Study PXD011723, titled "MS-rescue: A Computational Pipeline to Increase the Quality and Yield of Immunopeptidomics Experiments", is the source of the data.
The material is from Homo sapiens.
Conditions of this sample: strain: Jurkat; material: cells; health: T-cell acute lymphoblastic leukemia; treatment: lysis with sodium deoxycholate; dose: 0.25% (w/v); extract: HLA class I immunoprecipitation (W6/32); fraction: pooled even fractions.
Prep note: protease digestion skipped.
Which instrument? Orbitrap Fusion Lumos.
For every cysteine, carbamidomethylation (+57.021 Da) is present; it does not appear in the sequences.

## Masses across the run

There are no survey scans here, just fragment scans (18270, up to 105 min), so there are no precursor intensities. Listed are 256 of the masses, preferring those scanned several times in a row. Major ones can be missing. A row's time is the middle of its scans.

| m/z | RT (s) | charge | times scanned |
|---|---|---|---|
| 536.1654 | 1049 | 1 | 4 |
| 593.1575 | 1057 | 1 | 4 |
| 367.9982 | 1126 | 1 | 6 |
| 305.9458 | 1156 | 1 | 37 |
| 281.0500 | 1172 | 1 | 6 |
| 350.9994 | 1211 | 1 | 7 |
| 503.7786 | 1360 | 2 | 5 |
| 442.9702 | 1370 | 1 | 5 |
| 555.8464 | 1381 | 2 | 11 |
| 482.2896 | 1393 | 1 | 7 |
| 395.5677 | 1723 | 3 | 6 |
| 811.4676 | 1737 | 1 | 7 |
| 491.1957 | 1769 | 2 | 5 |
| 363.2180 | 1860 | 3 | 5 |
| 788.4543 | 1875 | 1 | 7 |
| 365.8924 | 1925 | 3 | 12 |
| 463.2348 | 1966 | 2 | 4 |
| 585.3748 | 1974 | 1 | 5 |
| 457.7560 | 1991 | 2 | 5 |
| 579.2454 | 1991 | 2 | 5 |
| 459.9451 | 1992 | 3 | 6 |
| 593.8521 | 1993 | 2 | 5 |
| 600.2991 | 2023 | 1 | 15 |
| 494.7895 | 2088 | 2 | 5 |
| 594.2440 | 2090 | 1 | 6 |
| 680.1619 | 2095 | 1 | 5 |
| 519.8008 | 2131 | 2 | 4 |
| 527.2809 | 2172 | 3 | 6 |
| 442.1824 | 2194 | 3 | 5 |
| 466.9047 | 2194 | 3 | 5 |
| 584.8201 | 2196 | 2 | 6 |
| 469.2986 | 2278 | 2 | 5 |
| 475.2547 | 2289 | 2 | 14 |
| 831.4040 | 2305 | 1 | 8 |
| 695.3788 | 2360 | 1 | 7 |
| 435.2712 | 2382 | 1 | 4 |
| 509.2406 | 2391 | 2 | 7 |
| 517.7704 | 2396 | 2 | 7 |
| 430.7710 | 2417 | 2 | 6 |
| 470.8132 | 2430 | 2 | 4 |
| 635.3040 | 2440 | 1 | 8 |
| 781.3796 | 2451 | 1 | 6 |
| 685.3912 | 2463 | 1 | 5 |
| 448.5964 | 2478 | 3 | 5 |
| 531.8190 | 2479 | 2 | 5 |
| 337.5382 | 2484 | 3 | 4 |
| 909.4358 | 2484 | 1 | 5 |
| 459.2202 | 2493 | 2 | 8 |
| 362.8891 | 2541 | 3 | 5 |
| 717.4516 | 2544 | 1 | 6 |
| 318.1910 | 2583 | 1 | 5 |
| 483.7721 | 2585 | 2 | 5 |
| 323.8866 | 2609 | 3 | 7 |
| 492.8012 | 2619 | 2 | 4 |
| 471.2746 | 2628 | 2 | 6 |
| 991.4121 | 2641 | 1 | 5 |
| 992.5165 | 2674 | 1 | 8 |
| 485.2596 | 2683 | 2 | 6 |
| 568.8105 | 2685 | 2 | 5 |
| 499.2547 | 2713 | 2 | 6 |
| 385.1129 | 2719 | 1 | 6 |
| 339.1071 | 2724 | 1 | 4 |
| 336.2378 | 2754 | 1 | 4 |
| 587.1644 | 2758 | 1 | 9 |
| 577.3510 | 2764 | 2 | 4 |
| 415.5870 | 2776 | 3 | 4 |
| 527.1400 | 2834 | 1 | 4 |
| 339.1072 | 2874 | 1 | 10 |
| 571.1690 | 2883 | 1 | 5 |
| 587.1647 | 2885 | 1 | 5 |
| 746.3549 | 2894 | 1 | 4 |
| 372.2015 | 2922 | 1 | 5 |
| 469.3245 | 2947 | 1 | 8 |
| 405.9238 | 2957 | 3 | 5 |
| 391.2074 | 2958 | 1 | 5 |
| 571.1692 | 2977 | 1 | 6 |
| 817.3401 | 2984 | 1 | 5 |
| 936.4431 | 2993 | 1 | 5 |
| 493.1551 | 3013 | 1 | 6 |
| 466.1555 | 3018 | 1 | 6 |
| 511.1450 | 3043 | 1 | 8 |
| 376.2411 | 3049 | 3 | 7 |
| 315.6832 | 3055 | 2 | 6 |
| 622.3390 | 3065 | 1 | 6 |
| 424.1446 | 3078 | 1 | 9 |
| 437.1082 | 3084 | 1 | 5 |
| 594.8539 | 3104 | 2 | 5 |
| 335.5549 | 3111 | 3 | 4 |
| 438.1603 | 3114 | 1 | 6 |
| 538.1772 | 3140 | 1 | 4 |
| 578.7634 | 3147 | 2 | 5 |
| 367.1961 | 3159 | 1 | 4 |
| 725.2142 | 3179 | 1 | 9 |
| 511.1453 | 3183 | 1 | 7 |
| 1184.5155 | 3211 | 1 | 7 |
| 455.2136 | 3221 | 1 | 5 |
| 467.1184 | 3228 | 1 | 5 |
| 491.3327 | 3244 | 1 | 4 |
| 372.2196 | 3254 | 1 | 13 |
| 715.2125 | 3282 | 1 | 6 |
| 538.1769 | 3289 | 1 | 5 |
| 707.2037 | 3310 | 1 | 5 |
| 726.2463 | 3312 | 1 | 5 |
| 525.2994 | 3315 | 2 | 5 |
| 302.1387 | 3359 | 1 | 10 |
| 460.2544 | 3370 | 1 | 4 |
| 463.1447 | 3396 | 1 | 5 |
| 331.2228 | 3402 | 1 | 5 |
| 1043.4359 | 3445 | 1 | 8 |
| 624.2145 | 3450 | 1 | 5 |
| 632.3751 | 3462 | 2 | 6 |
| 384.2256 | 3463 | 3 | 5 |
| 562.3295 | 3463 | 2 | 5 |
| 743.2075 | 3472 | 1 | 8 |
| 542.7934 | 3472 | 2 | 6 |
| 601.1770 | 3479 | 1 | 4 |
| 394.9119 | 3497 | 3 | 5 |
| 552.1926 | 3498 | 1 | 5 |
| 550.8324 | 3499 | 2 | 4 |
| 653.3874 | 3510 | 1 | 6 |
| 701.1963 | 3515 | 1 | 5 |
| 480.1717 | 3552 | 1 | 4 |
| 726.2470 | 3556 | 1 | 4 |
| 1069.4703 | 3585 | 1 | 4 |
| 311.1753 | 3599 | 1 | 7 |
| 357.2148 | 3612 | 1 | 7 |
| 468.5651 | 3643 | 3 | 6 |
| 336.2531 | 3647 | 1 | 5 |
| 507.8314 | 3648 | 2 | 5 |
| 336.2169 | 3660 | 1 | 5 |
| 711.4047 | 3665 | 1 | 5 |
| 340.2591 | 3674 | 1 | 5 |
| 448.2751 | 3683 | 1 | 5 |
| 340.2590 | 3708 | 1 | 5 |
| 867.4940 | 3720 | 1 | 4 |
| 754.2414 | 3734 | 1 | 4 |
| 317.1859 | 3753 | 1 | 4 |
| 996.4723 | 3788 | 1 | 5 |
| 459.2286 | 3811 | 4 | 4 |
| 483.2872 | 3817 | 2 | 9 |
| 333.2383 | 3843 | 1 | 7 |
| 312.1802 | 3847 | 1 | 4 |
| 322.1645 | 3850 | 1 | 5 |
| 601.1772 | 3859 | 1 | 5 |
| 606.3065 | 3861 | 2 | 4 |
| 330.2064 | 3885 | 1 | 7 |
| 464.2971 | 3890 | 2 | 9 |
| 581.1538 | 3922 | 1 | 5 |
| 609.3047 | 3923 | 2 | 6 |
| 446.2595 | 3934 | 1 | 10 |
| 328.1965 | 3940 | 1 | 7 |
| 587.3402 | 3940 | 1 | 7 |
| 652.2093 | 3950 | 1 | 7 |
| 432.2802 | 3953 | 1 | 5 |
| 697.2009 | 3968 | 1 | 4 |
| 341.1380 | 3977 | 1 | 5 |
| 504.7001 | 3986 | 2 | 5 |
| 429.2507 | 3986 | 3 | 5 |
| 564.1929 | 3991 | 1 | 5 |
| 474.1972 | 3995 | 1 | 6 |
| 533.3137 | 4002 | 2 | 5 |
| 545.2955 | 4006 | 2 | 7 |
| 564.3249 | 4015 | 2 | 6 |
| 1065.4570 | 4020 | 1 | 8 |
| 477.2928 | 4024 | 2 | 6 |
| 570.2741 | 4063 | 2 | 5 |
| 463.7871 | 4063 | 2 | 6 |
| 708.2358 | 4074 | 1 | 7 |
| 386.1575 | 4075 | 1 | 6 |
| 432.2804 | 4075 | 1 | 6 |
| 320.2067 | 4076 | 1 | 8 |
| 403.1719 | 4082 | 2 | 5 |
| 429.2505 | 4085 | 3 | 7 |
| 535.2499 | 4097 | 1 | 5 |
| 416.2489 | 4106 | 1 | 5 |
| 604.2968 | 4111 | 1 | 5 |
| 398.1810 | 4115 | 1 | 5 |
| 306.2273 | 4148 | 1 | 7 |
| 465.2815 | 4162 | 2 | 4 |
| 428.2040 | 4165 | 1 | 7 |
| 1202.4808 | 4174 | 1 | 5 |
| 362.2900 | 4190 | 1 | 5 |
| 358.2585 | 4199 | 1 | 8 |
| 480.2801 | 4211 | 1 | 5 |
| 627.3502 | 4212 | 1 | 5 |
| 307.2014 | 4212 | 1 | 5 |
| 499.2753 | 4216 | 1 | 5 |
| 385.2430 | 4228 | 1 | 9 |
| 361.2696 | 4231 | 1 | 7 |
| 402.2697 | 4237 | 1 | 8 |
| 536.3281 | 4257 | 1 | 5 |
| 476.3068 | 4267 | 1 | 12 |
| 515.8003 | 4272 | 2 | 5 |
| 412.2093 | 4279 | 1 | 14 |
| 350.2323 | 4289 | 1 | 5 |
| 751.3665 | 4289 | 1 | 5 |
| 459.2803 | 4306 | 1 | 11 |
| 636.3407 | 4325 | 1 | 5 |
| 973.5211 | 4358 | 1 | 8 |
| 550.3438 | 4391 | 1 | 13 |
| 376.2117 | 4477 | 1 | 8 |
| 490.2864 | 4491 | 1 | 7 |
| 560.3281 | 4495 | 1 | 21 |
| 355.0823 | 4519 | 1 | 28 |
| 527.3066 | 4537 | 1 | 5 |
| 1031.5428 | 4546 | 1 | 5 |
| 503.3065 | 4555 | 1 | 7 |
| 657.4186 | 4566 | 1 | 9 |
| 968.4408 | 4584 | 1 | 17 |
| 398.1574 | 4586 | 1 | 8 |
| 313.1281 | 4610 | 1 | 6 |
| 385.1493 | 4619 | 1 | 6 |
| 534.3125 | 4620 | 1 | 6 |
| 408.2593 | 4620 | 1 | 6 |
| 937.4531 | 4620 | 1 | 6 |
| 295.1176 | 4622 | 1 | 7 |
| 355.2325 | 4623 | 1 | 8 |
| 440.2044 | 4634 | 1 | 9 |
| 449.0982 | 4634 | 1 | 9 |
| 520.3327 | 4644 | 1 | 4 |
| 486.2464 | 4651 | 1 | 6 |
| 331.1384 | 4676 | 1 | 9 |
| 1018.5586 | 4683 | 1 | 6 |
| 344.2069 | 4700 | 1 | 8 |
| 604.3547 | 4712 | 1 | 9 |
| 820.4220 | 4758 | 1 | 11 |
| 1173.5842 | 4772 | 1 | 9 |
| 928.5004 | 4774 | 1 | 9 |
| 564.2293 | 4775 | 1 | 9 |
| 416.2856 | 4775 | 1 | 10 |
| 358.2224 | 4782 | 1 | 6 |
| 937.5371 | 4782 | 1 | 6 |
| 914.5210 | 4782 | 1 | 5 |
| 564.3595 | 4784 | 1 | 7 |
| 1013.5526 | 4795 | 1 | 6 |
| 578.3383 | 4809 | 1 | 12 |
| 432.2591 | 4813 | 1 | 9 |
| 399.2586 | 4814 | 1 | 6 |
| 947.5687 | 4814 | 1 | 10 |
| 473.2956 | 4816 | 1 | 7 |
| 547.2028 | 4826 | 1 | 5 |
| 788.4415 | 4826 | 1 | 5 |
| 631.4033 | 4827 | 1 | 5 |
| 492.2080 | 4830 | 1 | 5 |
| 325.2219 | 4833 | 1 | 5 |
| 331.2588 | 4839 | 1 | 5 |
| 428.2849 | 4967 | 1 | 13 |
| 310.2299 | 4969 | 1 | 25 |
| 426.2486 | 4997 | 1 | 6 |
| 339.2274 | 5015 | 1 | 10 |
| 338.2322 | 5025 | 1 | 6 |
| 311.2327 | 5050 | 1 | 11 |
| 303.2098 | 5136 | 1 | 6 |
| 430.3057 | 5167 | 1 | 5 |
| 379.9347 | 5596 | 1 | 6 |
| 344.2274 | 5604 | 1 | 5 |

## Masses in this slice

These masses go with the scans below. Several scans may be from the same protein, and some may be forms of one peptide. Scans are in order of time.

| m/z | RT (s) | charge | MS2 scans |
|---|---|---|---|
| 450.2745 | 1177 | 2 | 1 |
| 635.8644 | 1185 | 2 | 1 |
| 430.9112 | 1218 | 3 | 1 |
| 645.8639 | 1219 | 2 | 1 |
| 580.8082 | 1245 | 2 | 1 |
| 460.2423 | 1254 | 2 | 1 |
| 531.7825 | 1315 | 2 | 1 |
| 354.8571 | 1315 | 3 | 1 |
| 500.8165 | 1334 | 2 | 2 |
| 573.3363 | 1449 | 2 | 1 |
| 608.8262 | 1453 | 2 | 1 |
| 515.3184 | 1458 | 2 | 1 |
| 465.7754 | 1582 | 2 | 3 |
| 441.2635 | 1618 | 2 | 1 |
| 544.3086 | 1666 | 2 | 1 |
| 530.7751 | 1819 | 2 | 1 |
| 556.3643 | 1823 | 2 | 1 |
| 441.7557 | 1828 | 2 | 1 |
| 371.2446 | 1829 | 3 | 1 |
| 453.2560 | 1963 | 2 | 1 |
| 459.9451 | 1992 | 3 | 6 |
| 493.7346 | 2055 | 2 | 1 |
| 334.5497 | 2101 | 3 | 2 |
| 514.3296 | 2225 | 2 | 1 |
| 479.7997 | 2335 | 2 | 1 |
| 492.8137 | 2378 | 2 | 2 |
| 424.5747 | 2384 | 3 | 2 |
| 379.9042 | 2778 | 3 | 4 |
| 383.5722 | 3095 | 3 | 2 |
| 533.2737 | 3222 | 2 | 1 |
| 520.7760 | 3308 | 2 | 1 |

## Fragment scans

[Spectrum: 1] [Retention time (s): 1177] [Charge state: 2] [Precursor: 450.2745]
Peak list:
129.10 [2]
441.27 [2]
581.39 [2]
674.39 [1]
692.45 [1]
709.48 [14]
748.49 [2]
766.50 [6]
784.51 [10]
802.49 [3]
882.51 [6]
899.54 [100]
Leading candidate: PKRKAKGD
Estimated confidence: 99%
Explained peaks: 441.27 -> precursor-H2O(2+); 581.39 -> b5; 674.39 -> y6; 692.45 -> b6-NH3; 709.48 -> b6; 748.49 -> b7-H2O; 766.50 -> b7; 802.49 -> y7; 899.54 -> precursor

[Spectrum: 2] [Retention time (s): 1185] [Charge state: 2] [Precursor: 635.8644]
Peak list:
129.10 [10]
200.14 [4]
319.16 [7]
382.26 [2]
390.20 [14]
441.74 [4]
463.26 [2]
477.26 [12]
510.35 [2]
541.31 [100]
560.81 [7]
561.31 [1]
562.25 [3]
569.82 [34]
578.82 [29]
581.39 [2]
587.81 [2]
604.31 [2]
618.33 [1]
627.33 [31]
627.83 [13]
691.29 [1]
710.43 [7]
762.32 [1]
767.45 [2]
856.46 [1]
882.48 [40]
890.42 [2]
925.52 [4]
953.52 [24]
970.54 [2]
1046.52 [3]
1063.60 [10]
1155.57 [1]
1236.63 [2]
Leading candidate: PKRKAKGDAKGD
Estimated confidence: 99%
Explained peaks: 319.16 -> y3; 382.26 -> b3; 390.20 -> y4; 510.35 -> b4; 562.25 -> y6; 578.82 -> y11-NH3(2+); 581.39 -> b5

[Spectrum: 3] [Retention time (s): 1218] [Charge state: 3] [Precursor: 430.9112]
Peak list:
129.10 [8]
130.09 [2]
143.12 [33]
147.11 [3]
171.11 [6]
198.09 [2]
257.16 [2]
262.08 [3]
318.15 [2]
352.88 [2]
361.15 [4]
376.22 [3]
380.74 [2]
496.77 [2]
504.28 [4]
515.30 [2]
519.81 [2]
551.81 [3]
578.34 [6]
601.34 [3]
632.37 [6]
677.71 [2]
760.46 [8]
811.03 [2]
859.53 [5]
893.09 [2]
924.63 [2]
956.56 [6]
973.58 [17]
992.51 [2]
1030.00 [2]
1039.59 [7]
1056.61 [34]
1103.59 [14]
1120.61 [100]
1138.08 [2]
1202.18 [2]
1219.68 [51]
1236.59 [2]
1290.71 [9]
Leading candidate: AVM[Oxidation]NVKKQTQK
Estimated confidence: 99%
Explained peaks: 129.10 -> y1-H2O; 130.09 -> y1-NH3; 143.12 -> a2; 147.11 -> y1; 171.11 -> b2; 257.16 -> y2-H2O; 262.08 -> internal-M[Oxidation]N; 318.15 -> b3; 361.15 -> internal-VM[Oxidation]N; 376.22 -> y3; 380.74 -> y6(2+); 504.28 -> y4; 551.81 -> y9-H2O(2+); 601.34 -> y10-H2O(2+); 632.37 -> y5; 760.46 -> y6; 859.53 -> y7; 956.56 -> y8-NH3; 973.58 -> y8; 1056.61 -> y9-CH4SO; 1103.59 -> y9-NH3; 1120.61 -> y9; 1219.68 -> y10; 1290.71 -> precursor

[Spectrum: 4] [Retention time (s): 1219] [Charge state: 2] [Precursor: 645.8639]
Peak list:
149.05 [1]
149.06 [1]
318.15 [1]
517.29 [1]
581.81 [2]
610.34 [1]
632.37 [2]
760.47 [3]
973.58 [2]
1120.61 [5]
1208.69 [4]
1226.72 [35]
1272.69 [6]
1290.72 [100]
Same neutral mass as scan 3, in a different charge state and at about the same time. The peaks in common include scan 3's b3, y5, y6, y8 and y9.
Leading candidate: AVM[Oxidation]NVKKQTQK
Estimated confidence: 90%
Explained peaks: 318.15 -> b3; 610.34 -> y10(2+); 632.37 -> y5; 760.47 -> y6; 973.58 -> y8; 1120.61 -> y9; 1290.72 -> precursor

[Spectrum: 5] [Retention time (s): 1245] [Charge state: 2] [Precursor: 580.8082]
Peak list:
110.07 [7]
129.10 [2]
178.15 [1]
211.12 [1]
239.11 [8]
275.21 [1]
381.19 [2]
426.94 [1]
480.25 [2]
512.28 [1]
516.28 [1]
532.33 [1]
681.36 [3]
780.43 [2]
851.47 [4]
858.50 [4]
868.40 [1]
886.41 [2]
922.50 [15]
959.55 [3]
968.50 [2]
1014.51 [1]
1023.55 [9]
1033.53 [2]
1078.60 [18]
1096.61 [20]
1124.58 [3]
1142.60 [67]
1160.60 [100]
Leading candidate: HTAAVSTAM[Oxidation]KK
Estimated confidence: 99%
Explained peaks: 110.07 -> immonium H; 129.10 -> y1-H2O; 211.12 -> a2; 239.11 -> b2; 275.21 -> y2; 381.19 -> b4; 480.25 -> b5; 512.28 -> y10(2+); 681.36 -> y6; 780.43 -> y7; 851.47 -> y8; 858.50 -> y9-CH4SO; 868.40 -> b9-H2O; 886.41 -> b9; 922.50 -> y9; 959.55 -> y10-CH4SO; 1014.51 -> b10; 1023.55 -> y10; 1160.60 -> precursor

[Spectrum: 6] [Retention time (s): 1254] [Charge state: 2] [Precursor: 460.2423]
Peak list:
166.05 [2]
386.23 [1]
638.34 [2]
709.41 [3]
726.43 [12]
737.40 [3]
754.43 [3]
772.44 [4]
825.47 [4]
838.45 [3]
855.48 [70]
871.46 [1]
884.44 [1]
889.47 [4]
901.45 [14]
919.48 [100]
Leading candidate: SPRRGTVM[Oxidation]
Estimated confidence: 60%
Explained peaks: 166.05 -> y1; 638.34 -> b6-NH3; 726.43 -> a7; 737.40 -> b7-NH3; 754.43 -> b7; 919.48 -> precursor

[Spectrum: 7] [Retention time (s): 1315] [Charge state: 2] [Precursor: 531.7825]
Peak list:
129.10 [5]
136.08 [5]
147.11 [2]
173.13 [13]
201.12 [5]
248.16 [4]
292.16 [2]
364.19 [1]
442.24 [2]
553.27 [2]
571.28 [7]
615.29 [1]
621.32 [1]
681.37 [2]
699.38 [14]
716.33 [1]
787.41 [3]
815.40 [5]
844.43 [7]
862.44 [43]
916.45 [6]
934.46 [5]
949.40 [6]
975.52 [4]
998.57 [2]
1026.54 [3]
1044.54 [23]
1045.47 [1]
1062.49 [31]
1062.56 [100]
Leading candidate: SLYKEGHTK
Estimated confidence: 99%
Explained peaks: 129.10 -> y1-H2O; 136.08 -> immonium Y; 147.11 -> y1; 173.13 -> a2; 201.12 -> b2; 248.16 -> y2; 292.16 -> internal-YK; 364.19 -> b3; 442.24 -> y4; 553.27 -> y5-H2O; 571.28 -> y5; 621.32 -> b5; 681.37 -> y6-H2O; 699.38 -> y6; 787.41 -> a7; 815.40 -> b7; 844.43 -> y7-H2O; 862.44 -> y7; 916.45 -> b8; 975.52 -> y8; 1062.56 -> precursor

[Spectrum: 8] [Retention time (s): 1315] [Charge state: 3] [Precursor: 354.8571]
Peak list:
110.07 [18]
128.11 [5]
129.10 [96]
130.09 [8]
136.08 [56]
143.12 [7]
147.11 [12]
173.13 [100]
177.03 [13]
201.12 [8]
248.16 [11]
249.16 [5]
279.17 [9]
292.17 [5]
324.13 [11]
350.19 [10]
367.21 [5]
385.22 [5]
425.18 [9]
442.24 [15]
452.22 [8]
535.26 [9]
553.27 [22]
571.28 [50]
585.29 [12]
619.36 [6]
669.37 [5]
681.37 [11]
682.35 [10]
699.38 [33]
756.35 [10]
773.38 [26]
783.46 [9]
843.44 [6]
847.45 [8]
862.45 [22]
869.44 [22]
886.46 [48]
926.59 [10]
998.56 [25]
Same neutral mass as scan 7, at another charge and at about the same time. The peaks in common include scan 7's b2, y1, y2, y4, y5, y6 and y7.
Leading candidate: SLYKEGHTK
Estimated confidence: 99%
Explained peaks: 110.07 -> immonium H; 129.10 -> y1-H2O; 130.09 -> y1-NH3; 136.08 -> immonium Y; 147.11 -> y1; 173.13 -> a2; 201.12 -> b2; 248.16 -> y2; 292.17 -> internal-YK; 324.13 -> internal-EGH; 350.19 -> y6(2+); 367.21 -> y3-H2O; 385.22 -> y3; 425.18 -> internal-EGHT; 442.24 -> y4; 452.22 -> internal-KEGH; 553.27 -> y5-H2O; 571.28 -> y5; 681.37 -> y6-H2O; 682.35 -> y6-NH3; 699.38 -> y6; 862.45 -> y7

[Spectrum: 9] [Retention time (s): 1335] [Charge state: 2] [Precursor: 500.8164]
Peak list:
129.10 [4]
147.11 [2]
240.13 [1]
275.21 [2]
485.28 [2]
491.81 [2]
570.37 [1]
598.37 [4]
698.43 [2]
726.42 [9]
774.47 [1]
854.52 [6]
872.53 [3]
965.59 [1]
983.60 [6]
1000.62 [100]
Leading candidate: KRAELQKK
Estimated confidence: 60%
Not ruled out: RLSGALQKK 30%
More than one sequence is compatible with the scan.
Explained peaks (best match): 129.10 -> y1-H2O; 147.11 -> y1; 275.21 -> y2; 485.28 -> b4; 491.81 -> precursor-H2O(2+); 570.37 -> a5; 598.37 -> b5; 698.43 -> a6; 726.42 -> b6; 854.52 -> b7; 872.53 -> y7; 1000.62 -> precursor

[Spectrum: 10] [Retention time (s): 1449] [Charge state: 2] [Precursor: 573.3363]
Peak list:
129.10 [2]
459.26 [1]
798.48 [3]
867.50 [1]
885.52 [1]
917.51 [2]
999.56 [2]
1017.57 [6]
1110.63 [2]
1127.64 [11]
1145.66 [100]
Leading candidate: RLAELSKSNK
Estimated confidence: 90%
Explained peaks: 129.10 -> y1-H2O; 459.26 -> y4-NH3; 798.48 -> b7; 867.50 -> b8-H2O; 885.52 -> b8; 999.56 -> b9; 1145.66 -> precursor

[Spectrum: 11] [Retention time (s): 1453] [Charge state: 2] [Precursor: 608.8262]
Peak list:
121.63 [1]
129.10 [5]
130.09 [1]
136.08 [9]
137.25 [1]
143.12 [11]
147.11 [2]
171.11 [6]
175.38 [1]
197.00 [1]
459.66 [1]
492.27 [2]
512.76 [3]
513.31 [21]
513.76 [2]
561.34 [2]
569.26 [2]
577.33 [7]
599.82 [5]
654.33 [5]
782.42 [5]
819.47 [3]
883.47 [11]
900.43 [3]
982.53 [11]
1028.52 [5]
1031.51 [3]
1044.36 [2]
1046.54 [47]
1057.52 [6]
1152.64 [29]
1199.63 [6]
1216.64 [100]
Leading candidate: AVYTKMM[Oxidation]TKK
Estimated confidence: 55%
Not ruled out: AVYTKM[Oxidation]MTKK 40%
Positional isomers that this scan does not fully resolve.
Explained peaks (best match): 129.10 -> y1-H2O; 130.09 -> y1-NH3; 136.08 -> immonium Y; 143.12 -> a2; 147.11 -> y1; 171.11 -> b2; 599.82 -> precursor-H2O(2+); 654.33 -> y5; 782.42 -> y6; 819.47 -> y7-CH4SO; 883.47 -> y7; 982.53 -> y8-CH4SO; 1028.52 -> y8-H2O; 1046.54 -> y8; 1216.64 -> precursor

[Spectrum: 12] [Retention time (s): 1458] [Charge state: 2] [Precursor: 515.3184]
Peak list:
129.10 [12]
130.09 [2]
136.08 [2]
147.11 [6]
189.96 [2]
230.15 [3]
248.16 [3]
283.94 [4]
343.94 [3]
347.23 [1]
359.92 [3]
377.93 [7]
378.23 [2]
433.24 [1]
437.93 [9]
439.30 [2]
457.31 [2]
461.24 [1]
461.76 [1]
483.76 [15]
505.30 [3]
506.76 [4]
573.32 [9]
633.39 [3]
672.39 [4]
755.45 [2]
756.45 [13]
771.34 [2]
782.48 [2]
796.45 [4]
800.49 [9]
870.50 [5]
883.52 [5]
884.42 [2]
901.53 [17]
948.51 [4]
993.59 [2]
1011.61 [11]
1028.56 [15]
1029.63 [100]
Leading candidate: KTKVPEVTK
Estimated confidence: 99%
Explained peaks: 129.10 -> y1-H2O; 130.09 -> y1-NH3; 147.11 -> y1; 230.15 -> b2; 248.16 -> y2; 347.23 -> y3; 439.30 -> b4-H2O; 457.31 -> b4; 573.32 -> y5; 672.39 -> y6; 782.48 -> b7; 800.49 -> y7; 883.52 -> b8; 901.53 -> y8; 1029.63 -> precursor
Looks chimeric with: M[Oxidation]SYKGSTLK (2+), giving 505.30 -> y5; 633.39 -> y6; 796.45 -> y7; 884.42 -> b8

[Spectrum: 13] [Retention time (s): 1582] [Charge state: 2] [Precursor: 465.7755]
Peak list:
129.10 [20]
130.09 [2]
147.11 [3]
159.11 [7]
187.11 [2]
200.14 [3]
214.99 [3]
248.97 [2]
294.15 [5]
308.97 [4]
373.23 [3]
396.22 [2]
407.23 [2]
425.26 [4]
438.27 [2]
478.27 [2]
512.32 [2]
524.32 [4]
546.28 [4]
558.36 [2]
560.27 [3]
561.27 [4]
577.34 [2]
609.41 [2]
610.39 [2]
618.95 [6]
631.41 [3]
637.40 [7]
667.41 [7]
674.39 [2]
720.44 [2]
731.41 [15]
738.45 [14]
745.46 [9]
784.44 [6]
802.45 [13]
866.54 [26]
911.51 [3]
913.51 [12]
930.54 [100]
Leading candidate: KAGPVAIM[Oxidation]K
Estimated confidence: 99%
Explained peaks: 129.10 -> y1-H2O; 130.09 -> y1-NH3; 147.11 -> y1; 200.14 -> b2; 294.15 -> y2; 407.23 -> y3; 478.27 -> y4; 524.32 -> b6; 577.34 -> y5; 609.41 -> a7; 610.39 -> y6-CH4SO; 637.40 -> b7; 667.41 -> y7-CH4SO; 674.39 -> y6; 720.44 -> b8-CH4SO; 731.41 -> y7; 738.45 -> y8-CH4SO; 784.44 -> b8; 802.45 -> y8; 930.54 -> precursor

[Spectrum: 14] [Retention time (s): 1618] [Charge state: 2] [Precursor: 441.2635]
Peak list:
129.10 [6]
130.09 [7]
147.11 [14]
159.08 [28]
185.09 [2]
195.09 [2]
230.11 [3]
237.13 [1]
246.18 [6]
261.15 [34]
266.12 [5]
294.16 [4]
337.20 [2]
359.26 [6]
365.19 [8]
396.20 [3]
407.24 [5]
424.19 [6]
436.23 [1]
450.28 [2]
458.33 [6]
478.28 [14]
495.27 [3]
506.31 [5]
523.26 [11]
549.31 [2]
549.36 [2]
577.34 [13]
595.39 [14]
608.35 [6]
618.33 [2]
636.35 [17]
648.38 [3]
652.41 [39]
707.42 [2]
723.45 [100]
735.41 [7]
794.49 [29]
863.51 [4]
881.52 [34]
Leading candidate: SAAGHVLVK
Estimated confidence: 99%
Explained peaks: 129.10 -> y1-H2O; 130.09 -> y1-NH3; 147.11 -> y1; 159.08 -> b2; 195.09 -> internal-GH; 230.11 -> b3; 237.13 -> internal-HV; 246.18 -> y2; 266.12 -> internal-AGH; 294.16 -> internal-GHV; 359.26 -> y3; 365.19 -> internal-AGHV; 396.20 -> a5; 407.24 -> internal-GHVL; 424.19 -> b5; 458.33 -> y4; 495.27 -> a6; 523.26 -> b6; 595.39 -> y5; 608.35 -> a7; 618.33 -> b7-H2O; 636.35 -> b7; 652.41 -> y6; 707.42 -> a8; 723.45 -> y7; 735.41 -> b8; 794.49 -> y8; 881.52 -> precursor

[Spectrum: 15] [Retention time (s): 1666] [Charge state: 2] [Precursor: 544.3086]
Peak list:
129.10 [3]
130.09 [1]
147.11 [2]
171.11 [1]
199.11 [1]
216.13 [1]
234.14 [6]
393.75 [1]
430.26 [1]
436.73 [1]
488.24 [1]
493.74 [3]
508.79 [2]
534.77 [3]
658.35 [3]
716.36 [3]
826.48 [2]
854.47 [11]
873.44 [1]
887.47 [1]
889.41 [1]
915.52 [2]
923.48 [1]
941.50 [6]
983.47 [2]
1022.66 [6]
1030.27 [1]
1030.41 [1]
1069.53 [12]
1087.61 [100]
Leading candidate: ATESRIPVSK
Estimated confidence: 99%
Explained peaks: 129.10 -> y1-H2O; 130.09 -> y1-NH3; 147.11 -> y1; 216.13 -> y2-H2O; 234.14 -> y2; 393.75 -> y7(2+); 430.26 -> y4; 508.79 -> y9(2+); 658.35 -> b6; 826.48 -> a8; 854.47 -> b8; 915.52 -> y8; 923.48 -> b9-H2O; 941.50 -> b9; 1087.61 -> precursor

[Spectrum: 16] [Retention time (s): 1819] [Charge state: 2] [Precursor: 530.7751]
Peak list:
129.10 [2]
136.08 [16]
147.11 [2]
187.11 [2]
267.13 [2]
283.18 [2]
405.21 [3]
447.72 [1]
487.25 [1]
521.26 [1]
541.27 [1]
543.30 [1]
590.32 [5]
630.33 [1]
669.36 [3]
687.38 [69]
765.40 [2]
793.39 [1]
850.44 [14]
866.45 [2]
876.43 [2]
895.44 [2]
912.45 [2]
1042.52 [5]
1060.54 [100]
Leading candidate: [Gln->pyro-Glu]-QVYPGKGGGSK
Estimated confidence: 99%
Explained peaks: 129.10 -> y1-H2O; 136.08 -> immonium Y; 147.11 -> y1; 283.18 -> internal-PGK; 405.21 -> y5; 590.32 -> y7; 669.36 -> y8-H2O; 687.38 -> y8; 850.44 -> y9; 1060.54 -> precursor

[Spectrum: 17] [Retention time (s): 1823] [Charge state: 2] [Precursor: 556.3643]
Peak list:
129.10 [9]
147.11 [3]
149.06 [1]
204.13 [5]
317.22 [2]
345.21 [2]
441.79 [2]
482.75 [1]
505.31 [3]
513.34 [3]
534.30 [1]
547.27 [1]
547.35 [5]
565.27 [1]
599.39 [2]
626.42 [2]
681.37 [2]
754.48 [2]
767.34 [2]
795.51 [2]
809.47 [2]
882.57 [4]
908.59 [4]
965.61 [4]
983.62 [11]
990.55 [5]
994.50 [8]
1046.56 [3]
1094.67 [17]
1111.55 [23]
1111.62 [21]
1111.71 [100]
Leading candidate: KTKQLPVLGK
Estimated confidence: 99%
Explained peaks: 129.10 -> y1-H2O; 147.11 -> y1; 204.13 -> y2; 317.22 -> y3; 441.79 -> y8(2+); 513.34 -> y5; 547.35 -> precursor-H2O(2+); 599.39 -> b5; 626.42 -> y6; 754.48 -> y7; 795.51 -> b7; 882.57 -> y8; 908.59 -> b8; 965.61 -> b9; 983.62 -> y9; 1111.71 -> precursor

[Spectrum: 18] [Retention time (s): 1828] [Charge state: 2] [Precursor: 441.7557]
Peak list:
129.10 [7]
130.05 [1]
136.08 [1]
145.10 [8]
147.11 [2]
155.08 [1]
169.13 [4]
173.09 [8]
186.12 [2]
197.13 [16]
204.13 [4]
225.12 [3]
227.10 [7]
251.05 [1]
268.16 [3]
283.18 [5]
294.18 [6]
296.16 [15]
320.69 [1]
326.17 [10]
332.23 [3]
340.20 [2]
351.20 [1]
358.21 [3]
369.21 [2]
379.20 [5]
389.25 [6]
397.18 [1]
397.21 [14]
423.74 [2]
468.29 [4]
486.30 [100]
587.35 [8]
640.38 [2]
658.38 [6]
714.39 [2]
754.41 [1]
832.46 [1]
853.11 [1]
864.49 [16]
Leading candidate: [Gln->pyro-Glu]-QIATPGKGK
Estimated confidence: 99%
Explained peaks: 129.10 -> y1-H2O; 145.10 -> internal-AT-CO; 147.11 -> y1; 155.08 -> internal-PG; 173.09 -> internal-AT; 186.12 -> y2-H2O; 197.13 -> a2; 204.13 -> y2; 225.12 -> b2; 268.16 -> a3; 283.18 -> internal-PGK; 294.18 -> y6(2+); 296.16 -> b3; 320.69 -> y7-H2O(2+); 332.23 -> y3; 340.20 -> internal-PGKG; 369.21 -> a4; 379.20 -> b4-H2O; 389.25 -> y4; 397.21 -> b4; 486.30 -> y5; 587.35 -> y6; 640.38 -> y7-H2O; 658.38 -> y7

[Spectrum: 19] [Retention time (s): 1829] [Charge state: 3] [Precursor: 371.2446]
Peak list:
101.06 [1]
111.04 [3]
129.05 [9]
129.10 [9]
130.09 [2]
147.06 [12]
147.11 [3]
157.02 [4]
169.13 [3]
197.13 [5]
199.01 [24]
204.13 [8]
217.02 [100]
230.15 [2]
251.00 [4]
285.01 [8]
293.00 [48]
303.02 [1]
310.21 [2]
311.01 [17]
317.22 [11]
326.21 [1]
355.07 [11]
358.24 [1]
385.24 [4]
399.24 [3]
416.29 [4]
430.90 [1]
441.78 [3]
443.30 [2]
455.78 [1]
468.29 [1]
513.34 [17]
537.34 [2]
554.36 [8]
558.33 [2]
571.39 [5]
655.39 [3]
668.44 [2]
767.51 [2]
The same neutral mass as scan 17, at another charge and at about the same time. Recurring here: that scan's y1, y2, y3 and y5.
Leading candidate: KTKQLPVLGK
Estimated confidence: 90%
Explained peaks: 129.10 -> y1-H2O; 130.09 -> y1-NH3; 147.11 -> y1; 204.13 -> y2; 230.15 -> b2; 317.22 -> y3; 358.24 -> b3; 416.29 -> y4; 468.29 -> b4-H2O; 513.34 -> y5

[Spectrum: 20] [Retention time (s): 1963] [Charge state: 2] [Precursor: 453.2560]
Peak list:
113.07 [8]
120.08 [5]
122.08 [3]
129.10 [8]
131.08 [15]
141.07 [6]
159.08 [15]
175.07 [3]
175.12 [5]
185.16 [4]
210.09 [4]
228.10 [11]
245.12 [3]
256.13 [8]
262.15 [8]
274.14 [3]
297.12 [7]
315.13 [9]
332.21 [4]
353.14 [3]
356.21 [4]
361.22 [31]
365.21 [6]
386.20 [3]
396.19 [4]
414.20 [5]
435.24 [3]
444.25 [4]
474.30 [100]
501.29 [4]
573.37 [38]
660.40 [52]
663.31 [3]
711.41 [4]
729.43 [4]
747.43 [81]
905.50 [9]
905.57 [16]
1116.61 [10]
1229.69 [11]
Leading candidate: GTSSVIVSR
Estimated confidence: 99%
Explained peaks: 131.08 -> a2; 141.07 -> b2-H2O; 159.08 -> b2; 175.07 -> internal-SS; 175.12 -> y1; 228.10 -> b3-H2O; 245.12 -> y2-NH3; 256.13 -> internal-SSV-H2O; 262.15 -> y2; 274.14 -> internal-SSV; 315.13 -> b4-H2O; 361.22 -> y3; 365.21 -> y7-H2O(2+); 414.20 -> b5-H2O; 444.25 -> precursor-H2O(2+); 474.30 -> y4; 573.37 -> y5; 660.40 -> y6; 729.43 -> y7-H2O; 747.43 -> y7; 905.50 -> precursor

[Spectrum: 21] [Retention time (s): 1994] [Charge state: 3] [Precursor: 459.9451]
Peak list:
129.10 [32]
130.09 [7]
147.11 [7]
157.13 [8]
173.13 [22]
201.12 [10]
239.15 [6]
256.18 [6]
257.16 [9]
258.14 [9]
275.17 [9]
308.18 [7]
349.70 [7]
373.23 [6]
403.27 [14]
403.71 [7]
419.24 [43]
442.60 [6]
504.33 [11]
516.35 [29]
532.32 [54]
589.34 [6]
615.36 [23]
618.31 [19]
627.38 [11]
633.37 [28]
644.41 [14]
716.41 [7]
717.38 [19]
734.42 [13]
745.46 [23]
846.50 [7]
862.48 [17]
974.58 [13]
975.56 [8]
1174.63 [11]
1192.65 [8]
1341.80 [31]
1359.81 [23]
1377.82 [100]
Leading candidate: RVYLTTQLKQK
Estimated confidence: 99%
Explained peaks: 129.10 -> y1-H2O; 130.09 -> y1-NH3; 147.11 -> y1; 239.15 -> b2-NH3; 256.18 -> b2; 257.16 -> y2-H2O; 258.14 -> y2-NH3; 275.17 -> y2; 308.18 -> b5-H2O(2+); 373.23 -> y6(2+); 403.27 -> y3; 419.24 -> b3; 504.33 -> a4; 516.35 -> y4; 532.32 -> b4; 615.36 -> b5-H2O; 627.38 -> y5-NH3; 633.37 -> b5; 644.41 -> y5; 716.41 -> b6-H2O; 734.42 -> b6; 745.46 -> y6; 846.50 -> y7; 862.48 -> b7; 975.56 -> b8; 1377.82 -> precursor

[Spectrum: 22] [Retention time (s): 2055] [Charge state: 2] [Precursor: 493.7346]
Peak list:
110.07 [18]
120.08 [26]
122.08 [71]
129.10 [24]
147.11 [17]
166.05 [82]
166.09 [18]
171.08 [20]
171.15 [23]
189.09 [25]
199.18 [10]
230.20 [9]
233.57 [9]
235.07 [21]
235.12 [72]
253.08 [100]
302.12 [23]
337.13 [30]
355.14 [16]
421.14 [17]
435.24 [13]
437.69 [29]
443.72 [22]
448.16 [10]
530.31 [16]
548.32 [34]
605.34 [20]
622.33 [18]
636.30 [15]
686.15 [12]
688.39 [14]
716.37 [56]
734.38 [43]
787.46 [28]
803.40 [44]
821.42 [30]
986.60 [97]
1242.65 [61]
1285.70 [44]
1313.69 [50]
Leading candidate: HPTVIGESM[Oxidation]
Estimated confidence: 99%
Explained peaks: 110.07 -> immonium H; 166.05 -> y1; 189.09 -> y2-CH4SO; 235.07 -> y2-H2O; 235.12 -> b2; 253.08 -> y2; 421.14 -> y4-H2O; 435.24 -> b4; 530.31 -> b5-H2O; 548.32 -> b5; 605.34 -> b6; 716.37 -> b7-H2O; 734.38 -> b7; 803.40 -> b8-H2O; 821.42 -> b8

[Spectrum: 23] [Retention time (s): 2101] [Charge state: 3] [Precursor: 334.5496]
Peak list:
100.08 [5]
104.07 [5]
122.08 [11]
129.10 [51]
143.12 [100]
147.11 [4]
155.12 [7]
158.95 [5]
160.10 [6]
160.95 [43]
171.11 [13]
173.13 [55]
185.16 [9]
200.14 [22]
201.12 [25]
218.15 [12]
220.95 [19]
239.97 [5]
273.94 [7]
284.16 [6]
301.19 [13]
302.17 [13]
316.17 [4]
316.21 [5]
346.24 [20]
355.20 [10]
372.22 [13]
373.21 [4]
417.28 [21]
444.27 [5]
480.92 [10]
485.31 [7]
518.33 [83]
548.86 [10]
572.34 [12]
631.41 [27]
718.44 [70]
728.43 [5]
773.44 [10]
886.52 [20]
Leading candidate: AVLSITAKAK
Estimated confidence: 99%
Explained peaks: 129.10 -> y1-H2O; 143.12 -> a2; 147.11 -> y1; 171.11 -> b2; 200.14 -> y2-H2O; 201.12 -> y2-NH3; 218.15 -> y2; 284.16 -> internal-SIT-H2O; 301.19 -> internal-TAK; 302.17 -> internal-SIT; 316.21 -> y6(2+); 346.24 -> y3; 372.22 -> internal-TAKA; 373.21 -> internal-SITA; 417.28 -> y4; 518.33 -> y5; 631.41 -> y6; 718.44 -> y7

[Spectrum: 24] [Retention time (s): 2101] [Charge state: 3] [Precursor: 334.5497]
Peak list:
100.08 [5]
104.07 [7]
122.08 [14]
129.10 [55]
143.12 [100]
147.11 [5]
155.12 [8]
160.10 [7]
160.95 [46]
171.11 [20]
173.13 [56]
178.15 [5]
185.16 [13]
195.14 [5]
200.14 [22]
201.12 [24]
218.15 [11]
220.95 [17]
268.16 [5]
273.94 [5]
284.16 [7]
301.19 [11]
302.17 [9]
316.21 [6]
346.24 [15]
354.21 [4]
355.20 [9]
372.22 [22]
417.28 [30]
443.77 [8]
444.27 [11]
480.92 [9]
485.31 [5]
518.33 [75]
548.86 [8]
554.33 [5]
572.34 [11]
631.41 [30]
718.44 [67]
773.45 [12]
The same precursor as scan 23 and at about the same time. The peaks in common include that scan's y1, y2, y3, y4, y5, y6, y6(2+) and y7.
Leading candidate: AVLSITAKAK
Estimated confidence: 99%
Explained peaks: 129.10 -> y1-H2O; 143.12 -> a2; 147.11 -> y1; 171.11 -> b2; 200.14 -> y2-H2O; 201.12 -> y2-NH3; 218.15 -> y2; 284.16 -> internal-SIT-H2O; 301.19 -> internal-TAK; 302.17 -> internal-SIT; 316.21 -> y6(2+); 346.24 -> y3; 372.22 -> internal-TAKA; 417.28 -> y4; 518.33 -> y5; 631.41 -> y6; 718.44 -> y7

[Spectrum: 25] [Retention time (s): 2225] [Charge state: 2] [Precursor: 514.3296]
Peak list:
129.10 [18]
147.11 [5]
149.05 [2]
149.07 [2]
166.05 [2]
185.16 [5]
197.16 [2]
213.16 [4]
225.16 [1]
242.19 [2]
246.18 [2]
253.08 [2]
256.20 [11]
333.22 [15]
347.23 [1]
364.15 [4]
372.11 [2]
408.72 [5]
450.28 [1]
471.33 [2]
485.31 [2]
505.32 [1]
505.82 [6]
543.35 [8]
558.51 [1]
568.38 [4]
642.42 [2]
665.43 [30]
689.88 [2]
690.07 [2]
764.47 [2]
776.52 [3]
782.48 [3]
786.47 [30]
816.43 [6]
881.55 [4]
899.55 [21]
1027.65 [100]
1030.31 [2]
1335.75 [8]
Leading candidate: KLGSVPVTVK
Estimated confidence: 99%
Explained peaks: 129.10 -> y1-H2O; 147.11 -> y1; 225.16 -> b2-NH3; 242.19 -> b2; 246.18 -> y2; 347.23 -> y3; 485.31 -> b5; 505.32 -> precursor-H2O(2+); 505.82 -> precursor-NH3(2+); 543.35 -> y5; 642.42 -> y6; 782.48 -> b8; 786.47 -> y8; 881.55 -> b9; 899.55 -> y9; 1027.65 -> precursor

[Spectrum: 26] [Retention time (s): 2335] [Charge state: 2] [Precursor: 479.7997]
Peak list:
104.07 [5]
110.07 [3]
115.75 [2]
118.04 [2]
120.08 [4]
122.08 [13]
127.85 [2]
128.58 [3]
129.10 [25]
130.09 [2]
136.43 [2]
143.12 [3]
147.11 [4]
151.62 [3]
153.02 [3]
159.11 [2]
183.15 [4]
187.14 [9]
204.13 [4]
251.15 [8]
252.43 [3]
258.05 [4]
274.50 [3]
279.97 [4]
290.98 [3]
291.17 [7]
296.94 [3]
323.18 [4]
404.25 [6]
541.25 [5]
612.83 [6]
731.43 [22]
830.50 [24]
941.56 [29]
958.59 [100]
Leading candidate: KVDLVLSGK
Estimated confidence: 99%
Explained peaks: 129.10 -> y1-H2O; 130.09 -> y1-NH3; 147.11 -> y1; 204.13 -> y2; 291.17 -> y3; 404.25 -> y4; 731.43 -> y7; 830.50 -> y8; 958.59 -> precursor

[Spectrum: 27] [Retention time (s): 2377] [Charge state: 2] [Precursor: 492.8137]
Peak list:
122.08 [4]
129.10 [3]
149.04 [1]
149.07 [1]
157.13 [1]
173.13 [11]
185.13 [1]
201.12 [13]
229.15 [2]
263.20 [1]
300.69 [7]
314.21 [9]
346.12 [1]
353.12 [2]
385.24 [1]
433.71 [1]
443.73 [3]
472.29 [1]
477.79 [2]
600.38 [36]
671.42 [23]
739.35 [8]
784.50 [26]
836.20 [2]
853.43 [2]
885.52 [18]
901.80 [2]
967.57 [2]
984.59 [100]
Leading candidate: SLLAPIRSK
Estimated confidence: 45%
Not ruled out: SILAAIRAVA 25%; SLLAKSPLR 5%
More than one sequence is compatible with the scan.
Explained peaks (best match): 129.10 -> y1-H2O; 157.13 -> internal-LA-CO; 173.13 -> a2; 185.13 -> internal-LA; 201.12 -> b2; 300.69 -> y5(2+); 314.21 -> b3; 385.24 -> b4; 600.38 -> y5; 671.42 -> y6; 784.50 -> y7

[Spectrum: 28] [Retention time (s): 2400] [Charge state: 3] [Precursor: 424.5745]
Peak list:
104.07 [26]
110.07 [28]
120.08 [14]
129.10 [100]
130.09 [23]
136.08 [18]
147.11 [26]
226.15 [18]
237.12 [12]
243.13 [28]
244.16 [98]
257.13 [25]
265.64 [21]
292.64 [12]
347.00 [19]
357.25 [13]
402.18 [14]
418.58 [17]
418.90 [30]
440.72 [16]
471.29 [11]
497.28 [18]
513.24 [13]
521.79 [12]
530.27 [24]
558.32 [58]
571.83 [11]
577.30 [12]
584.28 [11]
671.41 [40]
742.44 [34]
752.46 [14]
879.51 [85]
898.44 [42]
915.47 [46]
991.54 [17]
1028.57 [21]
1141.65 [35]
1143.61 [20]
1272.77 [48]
Leading candidate: KTYHALSNLPK
Estimated confidence: 99%
Explained peaks: 110.07 -> immonium H; 129.10 -> y1-H2O; 130.09 -> y1-NH3; 136.08 -> immonium Y; 147.11 -> y1; 226.15 -> y2-H2O; 244.16 -> y2; 257.13 -> b4-NH3(2+); 265.64 -> b4(2+); 292.64 -> b5-NH3(2+); 357.25 -> y3; 402.18 -> internal-TYH; 418.90 -> precursor-NH3(3+); 471.29 -> y4; 513.24 -> b4-NH3; 521.79 -> y9(2+); 530.27 -> b4; 558.32 -> y5; 584.28 -> b5-NH3; 671.41 -> y6; 742.44 -> y7; 879.51 -> y8; 898.44 -> b8-NH3; 915.47 -> b8; 1143.61 -> y10

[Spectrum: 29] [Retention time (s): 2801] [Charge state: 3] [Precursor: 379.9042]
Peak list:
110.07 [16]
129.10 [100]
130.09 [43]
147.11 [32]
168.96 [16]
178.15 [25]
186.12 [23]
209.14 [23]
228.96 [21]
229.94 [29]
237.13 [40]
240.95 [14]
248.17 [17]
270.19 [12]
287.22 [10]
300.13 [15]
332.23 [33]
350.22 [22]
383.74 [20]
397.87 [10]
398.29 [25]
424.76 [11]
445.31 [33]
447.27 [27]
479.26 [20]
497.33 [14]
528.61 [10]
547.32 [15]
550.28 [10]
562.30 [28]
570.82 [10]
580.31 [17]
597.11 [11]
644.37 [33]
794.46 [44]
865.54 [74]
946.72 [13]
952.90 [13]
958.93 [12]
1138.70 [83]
Leading candidate: HVIETLIGKK
Estimated confidence: 99%
Explained peaks: 110.07 -> immonium H; 129.10 -> y1-H2O; 130.09 -> y1-NH3; 147.11 -> y1; 209.14 -> a2; 237.13 -> b2; 332.23 -> y3; 350.22 -> b3; 445.31 -> y4; 479.26 -> b4; 562.30 -> b5-H2O; 580.31 -> b5

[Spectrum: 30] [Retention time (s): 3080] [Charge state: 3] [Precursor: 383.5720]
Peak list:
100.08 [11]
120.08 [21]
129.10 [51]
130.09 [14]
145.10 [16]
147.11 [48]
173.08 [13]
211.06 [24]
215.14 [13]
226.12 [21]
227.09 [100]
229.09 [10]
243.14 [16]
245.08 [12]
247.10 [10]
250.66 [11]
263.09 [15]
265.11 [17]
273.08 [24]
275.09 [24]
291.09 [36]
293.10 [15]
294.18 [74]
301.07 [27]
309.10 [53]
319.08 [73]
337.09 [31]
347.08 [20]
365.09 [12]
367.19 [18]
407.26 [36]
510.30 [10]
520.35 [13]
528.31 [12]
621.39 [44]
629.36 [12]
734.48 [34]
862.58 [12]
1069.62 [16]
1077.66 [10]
Leading candidate: ATNKITIIFK
Estimated confidence: 99%
Explained peaks: 120.08 -> immonium F; 129.10 -> y1-H2O; 130.09 -> y1-NH3; 145.10 -> a2; 147.11 -> y1; 294.18 -> y2; 407.26 -> y3; 510.30 -> b5-H2O; 520.35 -> y4; 528.31 -> b5; 621.39 -> y5; 629.36 -> b6; 734.48 -> y6; 862.58 -> y7; 1077.66 -> y9

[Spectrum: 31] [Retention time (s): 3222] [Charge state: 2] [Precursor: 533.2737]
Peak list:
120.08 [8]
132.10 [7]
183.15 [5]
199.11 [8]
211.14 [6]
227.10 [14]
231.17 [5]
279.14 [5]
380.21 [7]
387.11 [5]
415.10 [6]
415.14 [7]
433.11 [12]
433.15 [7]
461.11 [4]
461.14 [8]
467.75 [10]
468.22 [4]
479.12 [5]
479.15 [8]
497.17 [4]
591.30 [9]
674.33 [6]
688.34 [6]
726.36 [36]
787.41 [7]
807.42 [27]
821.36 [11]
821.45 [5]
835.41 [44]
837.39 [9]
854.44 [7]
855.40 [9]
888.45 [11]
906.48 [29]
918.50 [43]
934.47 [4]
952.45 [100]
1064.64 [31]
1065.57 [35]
Leading candidate: LPEPNHVM[Oxidation]L
Estimated confidence: 99%
Explained peaks: 132.10 -> y1; 183.15 -> a2; 211.14 -> b2; 279.14 -> y2; 468.22 -> y8-NH3(2+); 674.33 -> internal-PEPNHV; 688.34 -> b6; 726.36 -> y6; 787.41 -> b7; 837.39 -> y7-H2O; 855.40 -> y7; 888.45 -> y8-CH4SO; 952.45 -> y8
Looks chimeric with: FPNKQGYVL (2+), giving 231.17 -> y2; 821.45 -> y7; 835.41 -> b7; 918.50 -> y8; 934.47 -> b8

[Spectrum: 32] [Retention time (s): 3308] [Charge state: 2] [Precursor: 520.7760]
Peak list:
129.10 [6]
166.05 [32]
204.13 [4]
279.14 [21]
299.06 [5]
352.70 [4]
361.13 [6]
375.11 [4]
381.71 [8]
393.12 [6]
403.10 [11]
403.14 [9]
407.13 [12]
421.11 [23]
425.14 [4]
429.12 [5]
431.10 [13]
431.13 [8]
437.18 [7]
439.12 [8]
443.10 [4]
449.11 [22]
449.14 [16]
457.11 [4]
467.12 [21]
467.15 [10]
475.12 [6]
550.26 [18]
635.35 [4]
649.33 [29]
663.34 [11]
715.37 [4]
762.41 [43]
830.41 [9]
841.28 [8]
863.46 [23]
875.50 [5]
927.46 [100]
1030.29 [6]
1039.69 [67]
Leading candidate: IPDSHIVLM[Oxidation]
Estimated confidence: 99%
Explained peaks: 166.05 -> y1; 279.14 -> y2; 381.71 -> b7(2+); 437.18 -> internal-PDSH; 550.26 -> b5; 635.35 -> a6; 649.33 -> internal-PDSHIV; 663.34 -> b6; 715.37 -> y6; 762.41 -> b7; 830.41 -> y7; 863.46 -> y8-CH4SO; 875.50 -> b8; 927.46 -> y8

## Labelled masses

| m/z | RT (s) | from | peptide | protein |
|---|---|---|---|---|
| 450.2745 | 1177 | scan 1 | PKRKAKGD | HMGN4 |
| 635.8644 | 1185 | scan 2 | PKRKAKGDAKGD | HMGN4 |
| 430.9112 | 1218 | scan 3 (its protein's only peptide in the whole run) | AVM[Oxidation]NVKKQTQK | RNF8 (rests on one peptide) |
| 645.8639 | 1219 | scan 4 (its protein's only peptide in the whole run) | AVM[Oxidation]NVKKQTQK | RNF8 (rests on one peptide) |
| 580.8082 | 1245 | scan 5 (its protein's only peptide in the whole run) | HTAAVSTAM[Oxidation]KK | MUTYH (rests on one peptide) |
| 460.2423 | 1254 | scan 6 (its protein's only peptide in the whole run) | SPRRGTVM[Oxidation] (uncertain) | TBCB, if the peptide is right (rests on one peptide) |
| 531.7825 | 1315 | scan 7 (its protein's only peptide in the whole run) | SLYKEGHTK | CHD3 (rests on one peptide) |
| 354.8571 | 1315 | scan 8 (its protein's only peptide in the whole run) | SLYKEGHTK | CHD3 (rests on one peptide) |
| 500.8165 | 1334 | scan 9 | KRAELQKK (uncertain) | - |
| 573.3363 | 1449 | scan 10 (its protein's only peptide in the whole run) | RLAELSKSNK | TIMM50 (rests on one peptide) |
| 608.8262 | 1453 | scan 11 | AVYTKMM[Oxidation]TKK (site uncertain) | G6PD |
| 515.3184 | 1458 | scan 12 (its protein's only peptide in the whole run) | KTKVPEVTK | TNRC6B (rests on one peptide) |
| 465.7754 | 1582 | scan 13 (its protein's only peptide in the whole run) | KAGPVAIM[Oxidation]K | SLC35G1 (rests on one peptide) |
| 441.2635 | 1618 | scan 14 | SAAGHVLVK | TENT5C |
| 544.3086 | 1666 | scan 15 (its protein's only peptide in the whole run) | ATESRIPVSK | TERF1 (rests on one peptide) |
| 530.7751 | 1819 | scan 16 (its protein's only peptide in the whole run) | [Gln->pyro-Glu]-QVYPGKGGGSK | MESD (rests on one peptide) |
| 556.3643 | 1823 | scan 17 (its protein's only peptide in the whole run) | KTKQLPVLGK | GON4L (or a close relative) (rests on one peptide) |
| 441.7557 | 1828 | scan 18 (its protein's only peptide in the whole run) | [Gln->pyro-Glu]-QIATPGKGK | WDR43 (rests on one peptide) |
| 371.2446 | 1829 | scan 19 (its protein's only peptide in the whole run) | KTKQLPVLGK | GON4L (or a close relative) (rests on one peptide) |
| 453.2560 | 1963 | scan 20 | GTSSVIVSR | FBXW11 |
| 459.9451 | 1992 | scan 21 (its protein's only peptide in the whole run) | RVYLTTQLKQK | TTF2 (rests on one peptide) |
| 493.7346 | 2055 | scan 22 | HPTVIGESM[Oxidation] | TENT5C |
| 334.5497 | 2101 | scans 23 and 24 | AVLSITAKAK | PSMD1 |
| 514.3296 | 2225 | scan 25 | KLGSVPVTVK | TCAF1 |
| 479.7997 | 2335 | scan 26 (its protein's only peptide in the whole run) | KVDLVLSGK | GPRIN1 (rests on one peptide) |
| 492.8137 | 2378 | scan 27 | SLLAPIRSK (only a guess) | - |
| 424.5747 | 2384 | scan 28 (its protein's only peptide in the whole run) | KTYHALSNLPK | PSMD11 (rests on one peptide) |
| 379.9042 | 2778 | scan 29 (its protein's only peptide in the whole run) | HVIETLIGKK | CCT5 (rests on one peptide) |
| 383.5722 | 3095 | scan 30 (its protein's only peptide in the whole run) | ATNKITIIFK | RGMB (rests on one peptide) |
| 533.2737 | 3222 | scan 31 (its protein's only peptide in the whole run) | LPEPNHVM[Oxidation]L | PRKAB1 (or a close relative) (rests on one peptide) |
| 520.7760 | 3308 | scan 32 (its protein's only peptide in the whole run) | IPDSHIVLM[Oxidation] | PIGK (rests on one peptide) |

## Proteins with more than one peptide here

- Scans 1 and 2: 2 peptides of High mobility group nucleosome-binding domain-containing protein 4 (HMGN4, O00479). These scans cover residues 2-13 of its 90 residues.
- Scans 14 and 22: 2 peptides of Terminal nucleotidyltransferase 5C (TENT5C, Q5VWP2). These scans cover residues 74-82 and 207-215 of its 391 residues.